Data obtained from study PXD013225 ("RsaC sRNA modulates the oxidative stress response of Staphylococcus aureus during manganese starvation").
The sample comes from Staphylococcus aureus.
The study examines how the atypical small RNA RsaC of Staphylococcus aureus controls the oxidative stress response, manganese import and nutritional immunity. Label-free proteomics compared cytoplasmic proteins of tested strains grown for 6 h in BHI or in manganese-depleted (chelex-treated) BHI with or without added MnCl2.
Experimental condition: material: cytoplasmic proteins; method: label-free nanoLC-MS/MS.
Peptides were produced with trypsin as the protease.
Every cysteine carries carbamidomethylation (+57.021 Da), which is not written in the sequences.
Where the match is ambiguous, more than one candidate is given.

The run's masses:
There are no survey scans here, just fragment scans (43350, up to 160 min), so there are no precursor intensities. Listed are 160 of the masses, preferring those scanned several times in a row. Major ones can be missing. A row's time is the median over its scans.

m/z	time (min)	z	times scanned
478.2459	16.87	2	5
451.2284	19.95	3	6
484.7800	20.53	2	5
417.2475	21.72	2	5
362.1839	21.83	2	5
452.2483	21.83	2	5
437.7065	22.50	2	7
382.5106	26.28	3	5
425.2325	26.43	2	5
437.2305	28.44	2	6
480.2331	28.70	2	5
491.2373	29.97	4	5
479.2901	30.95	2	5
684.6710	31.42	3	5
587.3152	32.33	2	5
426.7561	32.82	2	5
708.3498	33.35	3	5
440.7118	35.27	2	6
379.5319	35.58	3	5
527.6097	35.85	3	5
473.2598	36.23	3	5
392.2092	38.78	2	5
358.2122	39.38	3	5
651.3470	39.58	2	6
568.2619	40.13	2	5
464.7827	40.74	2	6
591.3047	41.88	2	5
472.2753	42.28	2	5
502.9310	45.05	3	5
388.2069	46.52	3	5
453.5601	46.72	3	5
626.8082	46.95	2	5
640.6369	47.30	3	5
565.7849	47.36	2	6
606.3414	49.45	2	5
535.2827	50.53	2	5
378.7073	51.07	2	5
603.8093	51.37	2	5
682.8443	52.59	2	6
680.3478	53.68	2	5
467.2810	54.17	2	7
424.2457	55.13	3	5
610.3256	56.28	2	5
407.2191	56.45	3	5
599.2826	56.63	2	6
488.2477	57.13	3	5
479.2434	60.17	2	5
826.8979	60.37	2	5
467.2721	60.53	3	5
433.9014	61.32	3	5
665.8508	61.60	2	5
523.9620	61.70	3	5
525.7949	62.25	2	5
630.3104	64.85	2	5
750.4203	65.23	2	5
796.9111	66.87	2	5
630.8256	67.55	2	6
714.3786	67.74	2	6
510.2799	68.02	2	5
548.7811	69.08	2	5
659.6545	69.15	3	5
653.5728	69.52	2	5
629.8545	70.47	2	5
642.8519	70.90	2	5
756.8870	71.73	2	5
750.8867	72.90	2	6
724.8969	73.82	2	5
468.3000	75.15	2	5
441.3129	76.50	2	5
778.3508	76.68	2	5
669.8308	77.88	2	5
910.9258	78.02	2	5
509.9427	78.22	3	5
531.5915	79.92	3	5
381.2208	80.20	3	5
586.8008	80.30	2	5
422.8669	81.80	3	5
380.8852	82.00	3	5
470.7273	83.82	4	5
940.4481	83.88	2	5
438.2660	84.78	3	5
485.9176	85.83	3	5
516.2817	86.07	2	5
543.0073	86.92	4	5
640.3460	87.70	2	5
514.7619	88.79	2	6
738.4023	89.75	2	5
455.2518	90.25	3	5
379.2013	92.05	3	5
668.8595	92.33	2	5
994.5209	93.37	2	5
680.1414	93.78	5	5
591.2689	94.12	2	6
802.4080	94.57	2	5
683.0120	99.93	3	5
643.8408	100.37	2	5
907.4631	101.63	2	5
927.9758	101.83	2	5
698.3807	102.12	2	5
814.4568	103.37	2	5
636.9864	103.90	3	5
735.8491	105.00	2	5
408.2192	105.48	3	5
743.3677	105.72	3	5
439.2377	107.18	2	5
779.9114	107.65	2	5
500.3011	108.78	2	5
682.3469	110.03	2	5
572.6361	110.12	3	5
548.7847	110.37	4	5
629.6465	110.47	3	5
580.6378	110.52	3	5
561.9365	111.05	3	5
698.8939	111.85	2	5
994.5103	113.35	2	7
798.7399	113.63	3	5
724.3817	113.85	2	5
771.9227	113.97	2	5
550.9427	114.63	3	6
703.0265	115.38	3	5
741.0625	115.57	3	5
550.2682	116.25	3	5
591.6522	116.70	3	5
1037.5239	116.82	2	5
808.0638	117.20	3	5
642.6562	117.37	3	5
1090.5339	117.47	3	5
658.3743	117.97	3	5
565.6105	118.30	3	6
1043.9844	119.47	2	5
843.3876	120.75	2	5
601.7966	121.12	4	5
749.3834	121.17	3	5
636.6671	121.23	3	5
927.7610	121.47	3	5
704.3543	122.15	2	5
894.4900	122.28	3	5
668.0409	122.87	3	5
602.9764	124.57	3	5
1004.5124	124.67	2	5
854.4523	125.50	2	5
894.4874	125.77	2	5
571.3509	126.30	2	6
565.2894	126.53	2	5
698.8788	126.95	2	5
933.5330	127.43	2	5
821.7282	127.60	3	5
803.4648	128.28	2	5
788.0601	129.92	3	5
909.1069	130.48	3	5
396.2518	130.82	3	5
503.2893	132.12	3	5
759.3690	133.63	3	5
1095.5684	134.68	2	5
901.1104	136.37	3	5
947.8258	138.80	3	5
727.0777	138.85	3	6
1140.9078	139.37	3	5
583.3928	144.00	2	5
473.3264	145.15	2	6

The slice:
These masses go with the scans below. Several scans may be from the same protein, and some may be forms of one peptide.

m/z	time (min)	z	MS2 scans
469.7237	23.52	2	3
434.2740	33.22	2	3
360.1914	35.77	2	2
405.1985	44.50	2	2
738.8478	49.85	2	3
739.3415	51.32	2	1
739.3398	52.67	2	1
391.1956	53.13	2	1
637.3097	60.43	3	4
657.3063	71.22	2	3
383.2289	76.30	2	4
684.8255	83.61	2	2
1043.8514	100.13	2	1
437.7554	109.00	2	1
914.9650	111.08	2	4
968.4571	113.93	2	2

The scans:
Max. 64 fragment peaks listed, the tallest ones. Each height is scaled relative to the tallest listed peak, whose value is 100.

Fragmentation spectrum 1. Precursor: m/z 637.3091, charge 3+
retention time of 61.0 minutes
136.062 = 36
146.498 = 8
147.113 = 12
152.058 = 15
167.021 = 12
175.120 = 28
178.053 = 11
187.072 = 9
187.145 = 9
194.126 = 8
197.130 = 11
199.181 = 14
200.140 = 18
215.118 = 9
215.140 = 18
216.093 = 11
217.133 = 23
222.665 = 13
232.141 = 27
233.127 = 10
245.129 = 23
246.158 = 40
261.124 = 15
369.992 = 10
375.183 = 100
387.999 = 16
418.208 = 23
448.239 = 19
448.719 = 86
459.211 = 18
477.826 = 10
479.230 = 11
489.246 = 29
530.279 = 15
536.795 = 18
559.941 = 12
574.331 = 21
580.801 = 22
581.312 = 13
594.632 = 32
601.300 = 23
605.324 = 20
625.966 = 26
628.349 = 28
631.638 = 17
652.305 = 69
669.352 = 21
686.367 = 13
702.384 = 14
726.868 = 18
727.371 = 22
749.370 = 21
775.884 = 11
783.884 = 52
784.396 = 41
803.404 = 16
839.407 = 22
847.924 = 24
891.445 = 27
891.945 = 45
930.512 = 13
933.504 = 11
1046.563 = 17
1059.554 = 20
Peptide call: GASQNDQHRITTPEEAR, probability 99%
From: a variant or close relative of Orotidine 5'-phosphate decarboxylase (pyrF, P65595)
Ions assigned:
783.884,y13²⁺
891.945,y15²⁺ M+1
246.158,y2
175.120,y1
891.445,y15²⁺
847.924,y14²⁺
601.300,y5
727.371,y12²⁺ M+1
839.407,y14-NH3²⁺
669.352,y11²⁺
605.324,y10²⁺
536.795,y9²⁺
726.868,y12²⁺
631.638,parent-NH3³⁺
803.404,y7

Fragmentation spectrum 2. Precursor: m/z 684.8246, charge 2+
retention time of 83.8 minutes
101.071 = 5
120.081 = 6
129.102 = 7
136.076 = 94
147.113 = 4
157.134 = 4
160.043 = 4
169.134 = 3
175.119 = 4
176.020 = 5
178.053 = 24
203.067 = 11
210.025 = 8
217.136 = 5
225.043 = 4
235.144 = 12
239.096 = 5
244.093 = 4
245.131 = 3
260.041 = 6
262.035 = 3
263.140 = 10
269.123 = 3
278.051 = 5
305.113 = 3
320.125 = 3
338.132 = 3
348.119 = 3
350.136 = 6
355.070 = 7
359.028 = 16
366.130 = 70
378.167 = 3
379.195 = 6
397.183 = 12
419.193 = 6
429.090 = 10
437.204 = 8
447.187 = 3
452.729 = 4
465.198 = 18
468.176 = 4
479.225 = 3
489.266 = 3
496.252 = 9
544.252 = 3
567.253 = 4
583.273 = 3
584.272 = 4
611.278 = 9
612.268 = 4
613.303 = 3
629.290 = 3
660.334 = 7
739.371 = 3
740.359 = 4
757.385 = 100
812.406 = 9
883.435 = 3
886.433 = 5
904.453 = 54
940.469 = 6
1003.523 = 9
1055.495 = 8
Peptide call: SDYVFPGNQVDK, probability 99%
From: Putative formate dehydrogenase SAV2309 (SAV2309, Q931G2) (or a close relative)
Ions assigned:
757.385,y7
136.076,imm. Y
366.130,b3
904.453,y8
465.198,b4
397.183,internal PGNQ
235.144,internal YV-CO
203.067,b2
263.140,internal YV
1003.523,y9
496.252,internal PGNQV
611.278,internal PGNQVD
437.204,a4
660.334,y6
129.102,y1-H2O
379.195,y7²⁺
120.081,imm. F
101.071,imm. Q
740.359,y7-NH3
452.729,y8²⁺
584.272,a5
612.268,b5
147.113,y1
739.371,y7-H2O
338.132,a3
348.119,b3-H2O
245.131,internal FP
269.123,internal PGN
489.266,y4
378.167,internal DYV
447.187,b4-H2O

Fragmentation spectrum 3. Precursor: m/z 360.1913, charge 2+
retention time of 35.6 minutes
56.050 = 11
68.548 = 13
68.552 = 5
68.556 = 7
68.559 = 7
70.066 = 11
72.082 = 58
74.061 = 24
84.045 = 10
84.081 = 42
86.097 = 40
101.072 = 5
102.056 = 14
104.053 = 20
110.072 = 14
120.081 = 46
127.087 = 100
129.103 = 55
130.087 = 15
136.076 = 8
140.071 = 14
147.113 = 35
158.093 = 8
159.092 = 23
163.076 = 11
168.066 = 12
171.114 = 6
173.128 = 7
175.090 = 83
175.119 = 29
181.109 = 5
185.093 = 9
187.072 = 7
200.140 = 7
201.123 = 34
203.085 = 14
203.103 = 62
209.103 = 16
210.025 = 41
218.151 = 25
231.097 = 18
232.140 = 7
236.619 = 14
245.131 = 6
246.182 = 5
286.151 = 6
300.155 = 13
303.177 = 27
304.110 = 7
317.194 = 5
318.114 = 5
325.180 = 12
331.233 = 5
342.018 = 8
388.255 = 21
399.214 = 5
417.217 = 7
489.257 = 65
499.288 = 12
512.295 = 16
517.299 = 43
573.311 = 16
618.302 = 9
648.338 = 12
Peptide call: AMEGLAK, probability 99%
From: Orotidine 5'-phosphate decarboxylase (pyrF, P65595)
Ions assigned:
175.090,a2
129.103,y1-H2O
517.299,y5
84.081,imm. K-NH3
86.097,imm. L/I
147.113,y1
201.123,y2-NH3
218.151,y2
388.255,y4
104.053,imm. M
130.087,y1-NH3
102.056,imm. E
203.085,b2
300.155,internal EGL
499.288,y5-H2O
648.338,y6
84.045,imm. E-H2O
200.140,y2-H2O
318.114,internal MEG
331.233,y3

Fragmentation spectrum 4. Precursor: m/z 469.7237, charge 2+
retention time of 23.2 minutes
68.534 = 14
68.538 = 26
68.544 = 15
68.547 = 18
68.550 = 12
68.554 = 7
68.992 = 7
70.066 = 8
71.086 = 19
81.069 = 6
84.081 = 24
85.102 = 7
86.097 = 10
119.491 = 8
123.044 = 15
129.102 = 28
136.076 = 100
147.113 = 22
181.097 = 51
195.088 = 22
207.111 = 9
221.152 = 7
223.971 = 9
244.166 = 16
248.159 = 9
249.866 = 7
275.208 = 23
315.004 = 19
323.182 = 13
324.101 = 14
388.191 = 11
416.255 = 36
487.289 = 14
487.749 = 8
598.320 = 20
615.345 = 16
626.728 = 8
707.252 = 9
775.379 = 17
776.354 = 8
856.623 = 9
Peptide call: YCQAPATK, probability 99%
From: Putative formate dehydrogenase SAV2309 (SAV2309, Q931G2) (or a close relative)
Ions assigned:
136.076,imm. Y
416.255,y4
129.102,y1-H2O
84.081,imm. K-NH3
147.113,y1
598.320,y6-NH3
775.379,y7
615.345,y6
324.101,b2
487.289,y5
388.191,y7²⁺
248.159,y2
70.066,imm. P

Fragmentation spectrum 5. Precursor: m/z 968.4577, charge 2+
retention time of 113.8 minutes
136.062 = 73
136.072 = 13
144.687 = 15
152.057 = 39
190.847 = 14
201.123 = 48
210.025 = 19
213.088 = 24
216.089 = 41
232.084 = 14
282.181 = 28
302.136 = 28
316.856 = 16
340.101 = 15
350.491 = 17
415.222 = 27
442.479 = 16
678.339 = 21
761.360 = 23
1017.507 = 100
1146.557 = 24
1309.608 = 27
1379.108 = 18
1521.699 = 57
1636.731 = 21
Peptide call: ISVDPDYEPEISIEDSK, probability 90%
From: Oligopeptidase F (Q84AN9)
Ions assigned:
1017.507,y9
1521.699,y13
201.123,b2
302.136,internal SVD
282.181,b3-H2O
415.222,b4
1309.608,y11
213.088,internal DP
1146.557,y10
761.360,y13²⁺
1636.731,y14
678.339,y6

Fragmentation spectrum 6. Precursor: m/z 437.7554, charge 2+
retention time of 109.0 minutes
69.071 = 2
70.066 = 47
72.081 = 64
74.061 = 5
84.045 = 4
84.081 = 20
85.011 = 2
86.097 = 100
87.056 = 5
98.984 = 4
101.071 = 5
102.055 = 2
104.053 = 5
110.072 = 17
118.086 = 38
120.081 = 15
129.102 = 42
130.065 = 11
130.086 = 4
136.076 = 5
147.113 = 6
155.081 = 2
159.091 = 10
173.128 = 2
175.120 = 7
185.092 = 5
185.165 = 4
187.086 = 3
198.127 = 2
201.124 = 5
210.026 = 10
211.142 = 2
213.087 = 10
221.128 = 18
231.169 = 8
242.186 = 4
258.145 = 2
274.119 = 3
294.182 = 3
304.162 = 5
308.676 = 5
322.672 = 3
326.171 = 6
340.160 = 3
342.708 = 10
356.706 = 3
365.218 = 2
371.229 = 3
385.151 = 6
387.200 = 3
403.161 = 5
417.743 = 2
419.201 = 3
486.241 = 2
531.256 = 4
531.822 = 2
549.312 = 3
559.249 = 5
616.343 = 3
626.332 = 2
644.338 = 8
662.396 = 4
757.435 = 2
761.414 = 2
Peptide call: IKESWLV, probability 90%
From: Orotidine 5'-phosphate decarboxylase (pyrF, P65595)
Ions assigned:
86.097,imm. L/I
72.081,imm. V
118.086,y1
84.081,imm. K-NH3
159.091,imm. W
231.169,y2
644.338,b5
385.151,internal ESW-H2O
403.161,internal ESW
531.256,internal KESW
84.045,imm. E-H2O
242.186,b2
274.119,internal SW
616.343,a5
322.672,b5²⁺
371.229,b3
387.200,internal SWL
258.145,internal KE
761.414,y6
102.055,imm. E
626.332,b5-H2O

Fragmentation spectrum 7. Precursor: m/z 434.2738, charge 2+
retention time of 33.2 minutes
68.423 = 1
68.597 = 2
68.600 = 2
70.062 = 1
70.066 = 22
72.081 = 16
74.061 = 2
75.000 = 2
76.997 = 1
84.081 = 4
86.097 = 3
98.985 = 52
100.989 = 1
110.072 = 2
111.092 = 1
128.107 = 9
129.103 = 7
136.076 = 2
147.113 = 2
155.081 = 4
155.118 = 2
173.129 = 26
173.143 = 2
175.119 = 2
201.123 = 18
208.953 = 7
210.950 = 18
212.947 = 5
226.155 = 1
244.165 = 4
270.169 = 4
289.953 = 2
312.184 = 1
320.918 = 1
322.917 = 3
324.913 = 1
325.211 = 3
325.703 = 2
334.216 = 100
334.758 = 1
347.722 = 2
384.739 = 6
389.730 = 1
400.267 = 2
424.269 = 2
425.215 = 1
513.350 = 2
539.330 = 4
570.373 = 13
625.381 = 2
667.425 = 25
Peptide call: VTPGIRPK, probability 99%
From: Orotidine 5'-phosphate decarboxylase (pyrF, P65595)
Ions assigned:
334.216,y6²⁺
173.129,a2
667.425,y6
70.066,imm. P
201.123,b2
72.081,imm. V
570.373,y5
129.103,y1-H2O
384.739,y7²⁺
244.165,y2
84.081,imm. K-NH3
155.081,internal PG
86.097,imm. L/I
513.350,y4
74.061,imm. T
424.269,internal PGIR
147.113,y1
325.703,y6-NH3²⁺
400.267,y3
226.155,y2-H2O

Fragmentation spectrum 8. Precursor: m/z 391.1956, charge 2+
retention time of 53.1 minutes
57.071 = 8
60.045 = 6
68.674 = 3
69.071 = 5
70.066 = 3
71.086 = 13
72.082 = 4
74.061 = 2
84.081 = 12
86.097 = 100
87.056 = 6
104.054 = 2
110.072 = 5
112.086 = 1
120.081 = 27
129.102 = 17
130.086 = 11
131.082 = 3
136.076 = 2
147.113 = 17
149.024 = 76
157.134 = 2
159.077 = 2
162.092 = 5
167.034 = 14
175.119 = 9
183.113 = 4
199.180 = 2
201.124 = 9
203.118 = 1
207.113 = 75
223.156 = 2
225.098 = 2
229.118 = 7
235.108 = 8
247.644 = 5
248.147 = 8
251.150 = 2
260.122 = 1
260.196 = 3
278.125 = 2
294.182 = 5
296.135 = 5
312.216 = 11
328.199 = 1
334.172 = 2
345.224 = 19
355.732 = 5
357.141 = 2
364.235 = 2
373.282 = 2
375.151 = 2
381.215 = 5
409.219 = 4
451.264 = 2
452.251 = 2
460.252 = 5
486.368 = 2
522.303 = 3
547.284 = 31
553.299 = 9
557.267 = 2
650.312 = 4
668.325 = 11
Peptide call: SFSDGIR, probability 90%
From: Oligopeptidase F (Q84AN9)
Ions assigned:
86.097,imm. L/I
207.113,a2
547.284,y5
120.081,imm. F
345.224,y3
175.119,y1
235.108,b2
60.045,a1
460.252,y4
112.086,imm. R-NH3
328.199,y3-NH3
Another precursor seems to contribute: IDTASFK, 2+, precursor 391.21. Ions: y1 147.113, b2 229.118, y2 294.182, y3 381.215, y4 452.251, y5 553.299, y6 668.325

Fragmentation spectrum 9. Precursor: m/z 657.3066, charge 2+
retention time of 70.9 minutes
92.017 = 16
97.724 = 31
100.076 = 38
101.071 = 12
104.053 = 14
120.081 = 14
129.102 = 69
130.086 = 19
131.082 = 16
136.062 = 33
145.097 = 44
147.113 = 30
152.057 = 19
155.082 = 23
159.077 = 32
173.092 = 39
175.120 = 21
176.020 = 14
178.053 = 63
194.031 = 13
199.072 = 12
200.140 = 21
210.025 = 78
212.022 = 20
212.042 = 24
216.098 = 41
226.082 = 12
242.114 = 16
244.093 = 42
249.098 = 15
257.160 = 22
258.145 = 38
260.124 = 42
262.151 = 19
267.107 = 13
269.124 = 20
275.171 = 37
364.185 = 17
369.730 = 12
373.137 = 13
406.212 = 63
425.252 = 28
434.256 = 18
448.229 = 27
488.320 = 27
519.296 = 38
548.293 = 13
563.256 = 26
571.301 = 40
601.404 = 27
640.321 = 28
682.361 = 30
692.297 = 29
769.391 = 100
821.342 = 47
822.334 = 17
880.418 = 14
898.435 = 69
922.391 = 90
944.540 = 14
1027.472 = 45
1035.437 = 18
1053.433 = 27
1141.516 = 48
Peptide call: ATNEESYLMQK, probability 99%
From: Putative formate dehydrogenase SAV2309 (SAV2309, Q931G2) (or a close relative)
Ions assigned:
769.391,y6
898.435,y7
129.102,y1-H2O
406.212,y3
1141.516,y9
1027.472,y8
145.097,a2
173.092,b2
258.145,y2-NH3
519.296,y4
275.171,y2
147.113,y1
682.361,y5
155.082,b2-H2O
257.160,y2-H2O
269.124,b3-H2O
130.086,y1-NH3
364.185,internal SYL
104.053,imm. M
880.418,y7-H2O
373.137,internal NEE
101.071,imm. Q

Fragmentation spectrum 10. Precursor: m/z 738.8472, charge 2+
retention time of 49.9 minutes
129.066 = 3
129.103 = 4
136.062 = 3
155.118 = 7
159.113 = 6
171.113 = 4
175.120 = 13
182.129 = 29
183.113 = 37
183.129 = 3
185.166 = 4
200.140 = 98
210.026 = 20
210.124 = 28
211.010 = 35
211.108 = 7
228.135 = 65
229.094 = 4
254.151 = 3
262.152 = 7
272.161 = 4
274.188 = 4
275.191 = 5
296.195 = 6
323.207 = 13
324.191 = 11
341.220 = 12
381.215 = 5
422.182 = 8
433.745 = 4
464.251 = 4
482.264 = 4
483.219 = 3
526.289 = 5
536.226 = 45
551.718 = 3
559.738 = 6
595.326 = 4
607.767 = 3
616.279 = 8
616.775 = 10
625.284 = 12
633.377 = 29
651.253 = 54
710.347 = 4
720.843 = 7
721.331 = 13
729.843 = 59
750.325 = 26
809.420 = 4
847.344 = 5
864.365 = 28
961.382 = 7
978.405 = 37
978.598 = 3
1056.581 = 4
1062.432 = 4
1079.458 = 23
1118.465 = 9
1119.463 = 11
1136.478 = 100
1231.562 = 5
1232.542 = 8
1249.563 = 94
Peptide call: QVIGTNNVDNCSR, probability 99%
From: Putative formate dehydrogenase SAV2309 (SAV2309, Q931G2) (or a close relative)
Ions assigned:
1136.478,y10
200.140,a2
1249.563,y11
228.135,b2
729.843,parent-H2O²⁺
651.253,y5
536.226,y4
978.405,y8
864.365,y7
210.124,b2-H2O
750.325,y6
1079.458,y9
323.207,b3-H2O
175.120,y1
341.220,b3
625.284,y11²⁺
1119.463,y10-H2O M+1
324.191,b3-NH3
616.775,y11-NH3²⁺
1118.465,y10-H2O
1232.542,y11-NH3
616.279,y11-H2O²⁺
422.182,y3
262.152,y2
211.108,b2-NH3
961.382,y8-NH3
559.738,y10-H2O²⁺
1231.562,y11-H2O
381.215,b4-NH3
847.344,y7-NH3
272.161,internal IGT
1062.432,y9-NH3
595.326,b6-H2O
229.094,internal NN
171.113,internal IG
482.264,b5-NH3
809.420,b8-NH3
710.347,b7-NH3
254.151,internal IGT-H2O

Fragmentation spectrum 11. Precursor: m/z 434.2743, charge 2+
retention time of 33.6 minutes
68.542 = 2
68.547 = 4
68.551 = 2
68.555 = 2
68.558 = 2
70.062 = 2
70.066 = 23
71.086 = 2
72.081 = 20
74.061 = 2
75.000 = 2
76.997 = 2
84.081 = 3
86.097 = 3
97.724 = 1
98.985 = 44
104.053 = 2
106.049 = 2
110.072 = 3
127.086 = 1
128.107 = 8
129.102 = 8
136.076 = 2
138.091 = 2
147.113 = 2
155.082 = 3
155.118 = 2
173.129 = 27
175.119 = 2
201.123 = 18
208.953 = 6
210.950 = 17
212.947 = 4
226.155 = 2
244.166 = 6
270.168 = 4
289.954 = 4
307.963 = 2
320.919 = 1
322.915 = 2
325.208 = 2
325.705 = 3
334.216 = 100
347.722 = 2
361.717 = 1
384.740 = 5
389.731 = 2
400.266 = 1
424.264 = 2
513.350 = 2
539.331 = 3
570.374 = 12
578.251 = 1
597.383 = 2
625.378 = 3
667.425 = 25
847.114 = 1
Same precursor as scan 7 and at about the same time. Recurring here: scan 7's y1, y2, y3, y4, y5, y6, y6²⁺ and y7²⁺.
Peptide call: VTPGIRPK, probability 99%
From: Orotidine 5'-phosphate decarboxylase (pyrF, P65595)
Ions assigned:
334.216,y6²⁺
173.129,a2
667.425,y6
70.066,imm. P
72.081,imm. V
201.123,b2
570.374,y5
129.102,y1-H2O
244.166,y2
384.740,y7²⁺
84.081,imm. K-NH3
155.082,internal PG
86.097,imm. L/I
325.705,y6-NH3²⁺
74.061,imm. T
424.264,internal PGIR
513.350,y4
147.113,y1
226.155,y2-H2O
400.266,y3
127.086,internal PG-CO

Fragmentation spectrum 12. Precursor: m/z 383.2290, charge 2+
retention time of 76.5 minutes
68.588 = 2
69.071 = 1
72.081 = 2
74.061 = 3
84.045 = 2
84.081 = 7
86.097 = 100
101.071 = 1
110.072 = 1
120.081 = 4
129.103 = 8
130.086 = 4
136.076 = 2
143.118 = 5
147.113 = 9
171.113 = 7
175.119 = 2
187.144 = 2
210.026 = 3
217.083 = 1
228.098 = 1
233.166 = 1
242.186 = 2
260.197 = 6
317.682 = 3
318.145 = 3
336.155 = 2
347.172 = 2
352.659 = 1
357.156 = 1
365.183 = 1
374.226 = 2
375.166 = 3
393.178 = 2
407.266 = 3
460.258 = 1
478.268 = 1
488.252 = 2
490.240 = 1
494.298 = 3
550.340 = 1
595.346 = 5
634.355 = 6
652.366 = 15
Peptide call: LGTSFLK, probability 95%
From: Orotidine 5'-phosphate decarboxylase (pyrF, P65595)
Ions assigned:
86.097,imm. L/I
652.366,y6
147.113,y1
129.103,y1-H2O
171.113,b2
84.081,imm. K-NH3
634.355,y6-H2O
260.197,y2
143.118,a2
595.346,y5
130.086,y1-NH3
120.081,imm. F
494.298,y4
407.266,y3
74.061,imm. T
317.682,y6-H2O²⁺
318.145,internal TSF-H2O
488.252,b5-H2O
374.226,parent-H2O²⁺
336.155,internal TSF
393.178,internal GTSF
242.186,y2-H2O

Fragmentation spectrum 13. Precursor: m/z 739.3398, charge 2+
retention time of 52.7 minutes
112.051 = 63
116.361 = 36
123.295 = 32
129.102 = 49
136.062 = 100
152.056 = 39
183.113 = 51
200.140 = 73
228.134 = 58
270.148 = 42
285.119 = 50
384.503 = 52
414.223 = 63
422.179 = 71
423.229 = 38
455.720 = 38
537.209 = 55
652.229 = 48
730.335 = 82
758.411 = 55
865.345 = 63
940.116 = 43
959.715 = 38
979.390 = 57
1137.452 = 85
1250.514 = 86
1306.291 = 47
Compared with scan 10, this peptide measures about 0.99 Da heavier. Recurring here: scan 10's b2 and y3. Shifted by that mass: scan 10's y4 to 537.209, y5 to 652.229, y7 to 865.345, y8 to 979.390, y10 to 1137.452.
Peptide call: QVIGTNNVDN[+0.9840]CSR, probability 99%
From: Putative formate dehydrogenase SAV2309 (SAV2309, Q931G2) (or a close relative)
Ions assigned:
1137.452,y10
730.335,parent-H2O²⁺
200.140,a2
422.179,y3
865.345,y7
228.134,b2
979.390,y8
537.209,y4
652.229,y5

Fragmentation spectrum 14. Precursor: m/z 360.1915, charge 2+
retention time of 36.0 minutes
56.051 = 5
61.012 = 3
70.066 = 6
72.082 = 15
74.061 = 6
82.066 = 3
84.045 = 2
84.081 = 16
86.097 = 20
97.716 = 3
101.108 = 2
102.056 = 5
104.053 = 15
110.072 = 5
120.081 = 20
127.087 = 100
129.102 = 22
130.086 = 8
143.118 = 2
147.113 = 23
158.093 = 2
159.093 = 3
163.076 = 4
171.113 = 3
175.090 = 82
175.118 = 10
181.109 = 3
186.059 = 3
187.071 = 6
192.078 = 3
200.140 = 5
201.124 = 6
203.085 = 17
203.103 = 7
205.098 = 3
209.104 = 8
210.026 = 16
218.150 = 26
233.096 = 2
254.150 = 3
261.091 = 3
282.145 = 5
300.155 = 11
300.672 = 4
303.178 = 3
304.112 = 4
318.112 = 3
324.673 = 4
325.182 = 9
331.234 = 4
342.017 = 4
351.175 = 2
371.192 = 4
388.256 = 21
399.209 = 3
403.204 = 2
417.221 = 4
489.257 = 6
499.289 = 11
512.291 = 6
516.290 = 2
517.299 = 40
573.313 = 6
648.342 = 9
The same precursor as scan 3 and at about the same time. The peaks in common include scan 3's b2, y1, y2, y3, y4, y5 and y6.
Peptide call: AMEGLAK, probability 99%
From: Orotidine 5'-phosphate decarboxylase (pyrF, P65595)
Ions assigned:
175.090,a2
517.299,y5
218.150,y2
147.113,y1
129.102,y1-H2O
388.256,y4
86.097,imm. L/I
203.085,b2
84.081,imm. K-NH3
104.053,imm. M
499.289,y5-H2O
300.155,internal EGL
648.342,y6
130.086,y1-NH3
201.124,y2-NH3
187.071,internal EG
282.145,internal EGL-H2O
200.140,y2-H2O
102.056,imm. E
331.234,y3
371.192,internal EGLA
324.673,y6²⁺
261.091,internal ME
171.113,internal GL
318.112,internal MEG
233.096,internal ME-CO
143.118,internal GL-CO
84.045,imm. E-H2O
101.108,imm. K

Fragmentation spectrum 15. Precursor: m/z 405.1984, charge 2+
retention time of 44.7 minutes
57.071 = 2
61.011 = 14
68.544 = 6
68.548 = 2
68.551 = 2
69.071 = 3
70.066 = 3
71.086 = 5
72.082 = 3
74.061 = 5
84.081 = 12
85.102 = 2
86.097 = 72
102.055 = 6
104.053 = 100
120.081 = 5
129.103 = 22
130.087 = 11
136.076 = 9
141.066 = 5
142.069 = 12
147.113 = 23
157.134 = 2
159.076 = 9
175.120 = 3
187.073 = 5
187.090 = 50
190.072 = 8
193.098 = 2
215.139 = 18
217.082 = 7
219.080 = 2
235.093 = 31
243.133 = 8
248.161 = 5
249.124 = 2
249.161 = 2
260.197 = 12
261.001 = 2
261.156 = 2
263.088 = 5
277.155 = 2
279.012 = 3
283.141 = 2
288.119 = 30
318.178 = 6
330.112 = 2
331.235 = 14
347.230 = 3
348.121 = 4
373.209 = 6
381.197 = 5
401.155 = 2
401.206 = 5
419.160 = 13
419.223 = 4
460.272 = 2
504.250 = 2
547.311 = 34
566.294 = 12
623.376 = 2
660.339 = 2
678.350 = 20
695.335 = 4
Peptide call: MMSEAIK, probability 99%
From: Orotidine 5'-phosphate decarboxylase (pyrF, P65595)
Ions assigned:
104.053,imm. M
86.097,imm. L/I
547.311,y5
235.093,a2
288.119,internal SEA
147.113,y1
129.103,y1-H2O
678.350,y6
331.235,y3
419.160,internal MSEA
84.081,imm. K-NH3
260.197,y2
130.087,y1-NH3
217.082,internal SE
102.055,imm. E
401.206,internal SEAI
263.088,b2
348.121,internal MSE
219.080,internal MS
460.272,y4
660.339,y6-H2O
330.112,internal MSE-H2O
Another precursor seems to contribute: IEFTGNK, 2+, precursor 404.71. Ions: b2 243.133, y2 261.156, y3 318.178, y4 419.223, y5 566.294, y6 695.335

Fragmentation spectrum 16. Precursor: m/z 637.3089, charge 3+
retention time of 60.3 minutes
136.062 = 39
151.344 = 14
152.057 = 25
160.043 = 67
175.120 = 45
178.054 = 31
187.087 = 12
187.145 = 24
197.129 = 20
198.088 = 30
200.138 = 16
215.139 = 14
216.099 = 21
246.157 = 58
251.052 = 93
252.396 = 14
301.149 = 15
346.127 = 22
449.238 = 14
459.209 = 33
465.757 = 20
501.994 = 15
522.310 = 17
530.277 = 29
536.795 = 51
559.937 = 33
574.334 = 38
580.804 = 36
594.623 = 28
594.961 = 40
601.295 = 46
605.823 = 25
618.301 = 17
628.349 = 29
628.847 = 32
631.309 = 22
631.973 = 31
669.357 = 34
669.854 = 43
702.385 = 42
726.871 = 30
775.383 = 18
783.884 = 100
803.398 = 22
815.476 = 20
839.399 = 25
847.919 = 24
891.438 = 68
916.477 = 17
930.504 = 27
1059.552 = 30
Same precursor as scan 1. The peaks in common include scan 1's y5, y7, y9²⁺, y11²⁺, y12²⁺, y13²⁺, y14²⁺ and y15²⁺.
Peptide call: GASQNDQHRITTPEEAR, probability 99%
From: a variant or close relative of Orotidine 5'-phosphate decarboxylase (pyrF, P65595)
Ions assigned:
783.884,y13²⁺
891.438,y15²⁺
246.157,y2
536.795,y9²⁺
601.295,y5
175.120,y1
669.854,y11²⁺ M+1
594.961,y15³⁺ M+1
669.357,y11²⁺
726.871,y12²⁺
198.088,b3-H2O
594.623,y15³⁺
839.399,y14-NH3²⁺
847.919,y14²⁺
631.309,parent-H2O³⁺
803.398,y7
216.099,b3
775.383,y13-NH3²⁺
916.477,y8
618.301,y16³⁺
301.149,y5²⁺

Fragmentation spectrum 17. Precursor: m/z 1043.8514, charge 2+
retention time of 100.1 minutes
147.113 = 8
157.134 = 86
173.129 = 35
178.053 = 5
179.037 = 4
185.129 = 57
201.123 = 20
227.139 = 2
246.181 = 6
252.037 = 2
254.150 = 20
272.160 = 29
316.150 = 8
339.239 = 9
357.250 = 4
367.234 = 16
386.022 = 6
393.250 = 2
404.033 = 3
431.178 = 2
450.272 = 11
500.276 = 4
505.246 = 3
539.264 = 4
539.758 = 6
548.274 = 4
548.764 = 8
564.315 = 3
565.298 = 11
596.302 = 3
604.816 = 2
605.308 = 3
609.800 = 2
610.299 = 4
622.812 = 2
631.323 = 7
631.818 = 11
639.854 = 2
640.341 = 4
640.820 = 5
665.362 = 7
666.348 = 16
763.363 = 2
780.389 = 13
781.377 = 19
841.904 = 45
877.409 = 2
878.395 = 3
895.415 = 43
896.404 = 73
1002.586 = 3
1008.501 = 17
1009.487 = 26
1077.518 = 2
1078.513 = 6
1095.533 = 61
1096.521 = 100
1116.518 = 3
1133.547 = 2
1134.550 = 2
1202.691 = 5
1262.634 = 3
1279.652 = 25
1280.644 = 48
Peptide call: unassigned

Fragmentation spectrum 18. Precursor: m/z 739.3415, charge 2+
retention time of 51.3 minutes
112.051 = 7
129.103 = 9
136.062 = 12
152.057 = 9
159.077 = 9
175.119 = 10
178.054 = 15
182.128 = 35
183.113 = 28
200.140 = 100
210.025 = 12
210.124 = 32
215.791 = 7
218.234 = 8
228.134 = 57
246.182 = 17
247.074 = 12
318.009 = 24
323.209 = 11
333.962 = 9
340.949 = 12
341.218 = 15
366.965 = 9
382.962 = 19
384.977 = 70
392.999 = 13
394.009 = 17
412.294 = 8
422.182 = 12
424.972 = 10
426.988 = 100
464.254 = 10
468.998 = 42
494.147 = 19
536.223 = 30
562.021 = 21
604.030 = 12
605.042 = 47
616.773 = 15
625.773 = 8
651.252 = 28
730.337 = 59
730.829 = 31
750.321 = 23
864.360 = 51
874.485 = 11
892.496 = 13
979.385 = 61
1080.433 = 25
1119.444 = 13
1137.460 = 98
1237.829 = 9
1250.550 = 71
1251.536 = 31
Same precursor as scan 13. A modification may sit on another residue here, which would move the fragments between the two sites. Shared peaks include scan 13's b2, y3, y8 and y10.
Peptide call: QVIGTN[+0.9840]NVDNCSR, probability 98%
From: Putative formate dehydrogenase SAV2309 (SAV2309, Q931G2) (or a close relative)
Ions assigned:
200.140,a2
1137.460,y10
1250.550,y11
979.385,y8
730.337,parent-H2O²⁺
228.134,b2
864.360,y7
210.124,b2-H2O
730.829,parent-NH3²⁺
536.223,y4
651.252,y5
1080.433,y9
750.321,y6
341.218,b3
616.773,y11-H2O²⁺
1119.444,y10-H2O
422.182,y3
323.209,b3-H2O
175.119,y1
159.077,internal GT
625.773,y11²⁺

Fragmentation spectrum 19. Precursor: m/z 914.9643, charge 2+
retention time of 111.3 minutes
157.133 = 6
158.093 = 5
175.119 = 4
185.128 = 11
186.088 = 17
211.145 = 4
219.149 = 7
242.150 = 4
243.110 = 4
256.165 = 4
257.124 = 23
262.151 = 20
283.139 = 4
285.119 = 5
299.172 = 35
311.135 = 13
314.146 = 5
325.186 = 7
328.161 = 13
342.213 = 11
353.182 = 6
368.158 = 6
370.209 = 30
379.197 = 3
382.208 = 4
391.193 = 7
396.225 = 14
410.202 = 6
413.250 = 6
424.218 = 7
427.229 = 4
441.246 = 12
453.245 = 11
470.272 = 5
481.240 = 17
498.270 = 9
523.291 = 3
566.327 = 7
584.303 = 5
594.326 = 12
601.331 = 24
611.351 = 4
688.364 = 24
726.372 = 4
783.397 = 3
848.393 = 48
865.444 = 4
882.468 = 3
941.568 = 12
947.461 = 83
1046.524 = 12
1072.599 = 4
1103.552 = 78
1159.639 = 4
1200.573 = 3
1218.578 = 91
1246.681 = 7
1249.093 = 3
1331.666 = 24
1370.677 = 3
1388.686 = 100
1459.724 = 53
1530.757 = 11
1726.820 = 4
Peptide call: LANAAGLDGVVCSPLESR, probability 99%
From: Orotidine 5'-phosphate decarboxylase (pyrF, P65595)
Ions assigned:
1388.686,y13
1218.578,y11
947.461,y8
1103.552,y10
1459.724,y14
848.393,y7
299.172,b3
370.209,b4
601.331,y5
688.364,y6
1331.666,y12
257.124,internal ANA
262.151,y2
481.240,b6-NH3
186.088,internal AN
328.161,internal ANAA
1046.524,y9
441.246,b5
594.326,b7-NH3
1530.757,y15
342.213,a4
185.128,b2
498.270,b6
424.218,b5-NH3
391.193,y3
353.182,b4-NH3
157.133,a2
413.250,a5
584.303,y5-NH3
314.146,internal NAAG
158.093,y1-NH3
470.272,a6
611.351,b7
211.145,internal PL
175.119,y1
256.165,internal GVV
865.444,b10-NH3
726.372,b8
242.150,internal AGL
882.468,b10
1370.677,y13-H2O
783.397,b9
1200.573,y11-H2O

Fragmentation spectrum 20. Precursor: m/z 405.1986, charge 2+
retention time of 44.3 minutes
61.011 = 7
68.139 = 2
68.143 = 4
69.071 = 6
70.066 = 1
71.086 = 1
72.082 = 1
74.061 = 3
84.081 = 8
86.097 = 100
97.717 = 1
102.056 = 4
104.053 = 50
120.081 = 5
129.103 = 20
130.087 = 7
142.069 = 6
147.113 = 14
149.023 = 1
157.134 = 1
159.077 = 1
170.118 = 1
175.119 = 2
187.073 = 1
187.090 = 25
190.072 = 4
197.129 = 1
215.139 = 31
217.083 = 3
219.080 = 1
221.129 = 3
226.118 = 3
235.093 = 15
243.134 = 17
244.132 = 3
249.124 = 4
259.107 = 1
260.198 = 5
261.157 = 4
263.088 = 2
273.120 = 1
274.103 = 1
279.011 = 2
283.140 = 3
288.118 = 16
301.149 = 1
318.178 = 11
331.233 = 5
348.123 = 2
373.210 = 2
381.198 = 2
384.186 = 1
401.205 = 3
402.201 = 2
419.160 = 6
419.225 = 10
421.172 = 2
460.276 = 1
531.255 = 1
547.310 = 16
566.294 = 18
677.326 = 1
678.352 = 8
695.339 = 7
The same precursor as scan 15 and at about the same time. Shared peaks include that scan's b2, y1, y2, y3, y4, y5 and y6.
Peptide call: MMSEAIK, probability 99%
From: Orotidine 5'-phosphate decarboxylase (pyrF, P65595)
Ions assigned:
86.097,imm. L/I
104.053,imm. M
129.103,y1-H2O
547.310,y5
288.118,internal SEA
235.093,a2
147.113,y1
678.352,y6
84.081,imm. K-NH3
130.087,y1-NH3
419.160,internal MSEA
260.198,y2
331.233,y3
102.056,imm. E
217.083,internal SE
401.205,internal SEAI
263.088,b2
348.123,internal MSE
219.080,internal MS
460.276,y4
Another precursor seems to contribute: IEFTGNK, 2+, precursor 404.71. Ions: b2 243.134, y2 261.157, y3 318.178, y4 419.225, y5 566.294, y6 695.339

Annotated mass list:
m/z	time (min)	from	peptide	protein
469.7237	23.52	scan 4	YCQAPATK	SAV2309 (or a close relative)
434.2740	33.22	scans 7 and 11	VTPGIRPK	pyrF
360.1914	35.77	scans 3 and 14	AMEGLAK	pyrF
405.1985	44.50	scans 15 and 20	MMSEAIK	pyrF
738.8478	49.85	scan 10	QVIGTNNVDNCSR	SAV2309 (or a close relative)
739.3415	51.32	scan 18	QVIGTN[+0.9840]NVDNCSR	SAV2309 (or a close relative)
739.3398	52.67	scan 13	QVIGTNNVDN[+0.9840]CSR	SAV2309 (or a close relative)
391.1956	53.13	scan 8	SFSDGIR	Oligopeptidase F (Q84AN9)
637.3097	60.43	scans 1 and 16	GASQNDQHRITTPEEAR	a variant or close relative of pyrF
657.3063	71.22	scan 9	ATNEESYLMQK	SAV2309 (or a close relative)
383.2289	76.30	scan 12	LGTSFLK	pyrF
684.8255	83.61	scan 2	SDYVFPGNQVDK	SAV2309 (or a close relative)
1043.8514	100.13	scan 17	unlabelled	-
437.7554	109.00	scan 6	IKESWLV	pyrF
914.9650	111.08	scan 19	LANAAGLDGVVCSPLESR	pyrF
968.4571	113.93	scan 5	ISVDPDYEPEISIEDSK	Oligopeptidase F (Q84AN9)

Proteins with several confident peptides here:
- Scans 1, 3, 6, 7, 11, 12, 14, 15, 16, 19 and 20: 7 peptides of Orotidine 5'-phosphate decarboxylase (pyrF, P65595) or of its close relatives.
- Scans 2, 4, 9, 10, 13 and 18: 4 peptides of Putative formate dehydrogenase SAV2309 (SAV2309, Q931G2). These scans cover residues 362-372, 376-396 and 973-984 of its 984 residues. Each could also come from a close relative.
- Scans 5 and 8: 2 peptides of Oligopeptidase F (Q84AN9). These scans cover residues 226-232 and 314-330 of its 614 residues.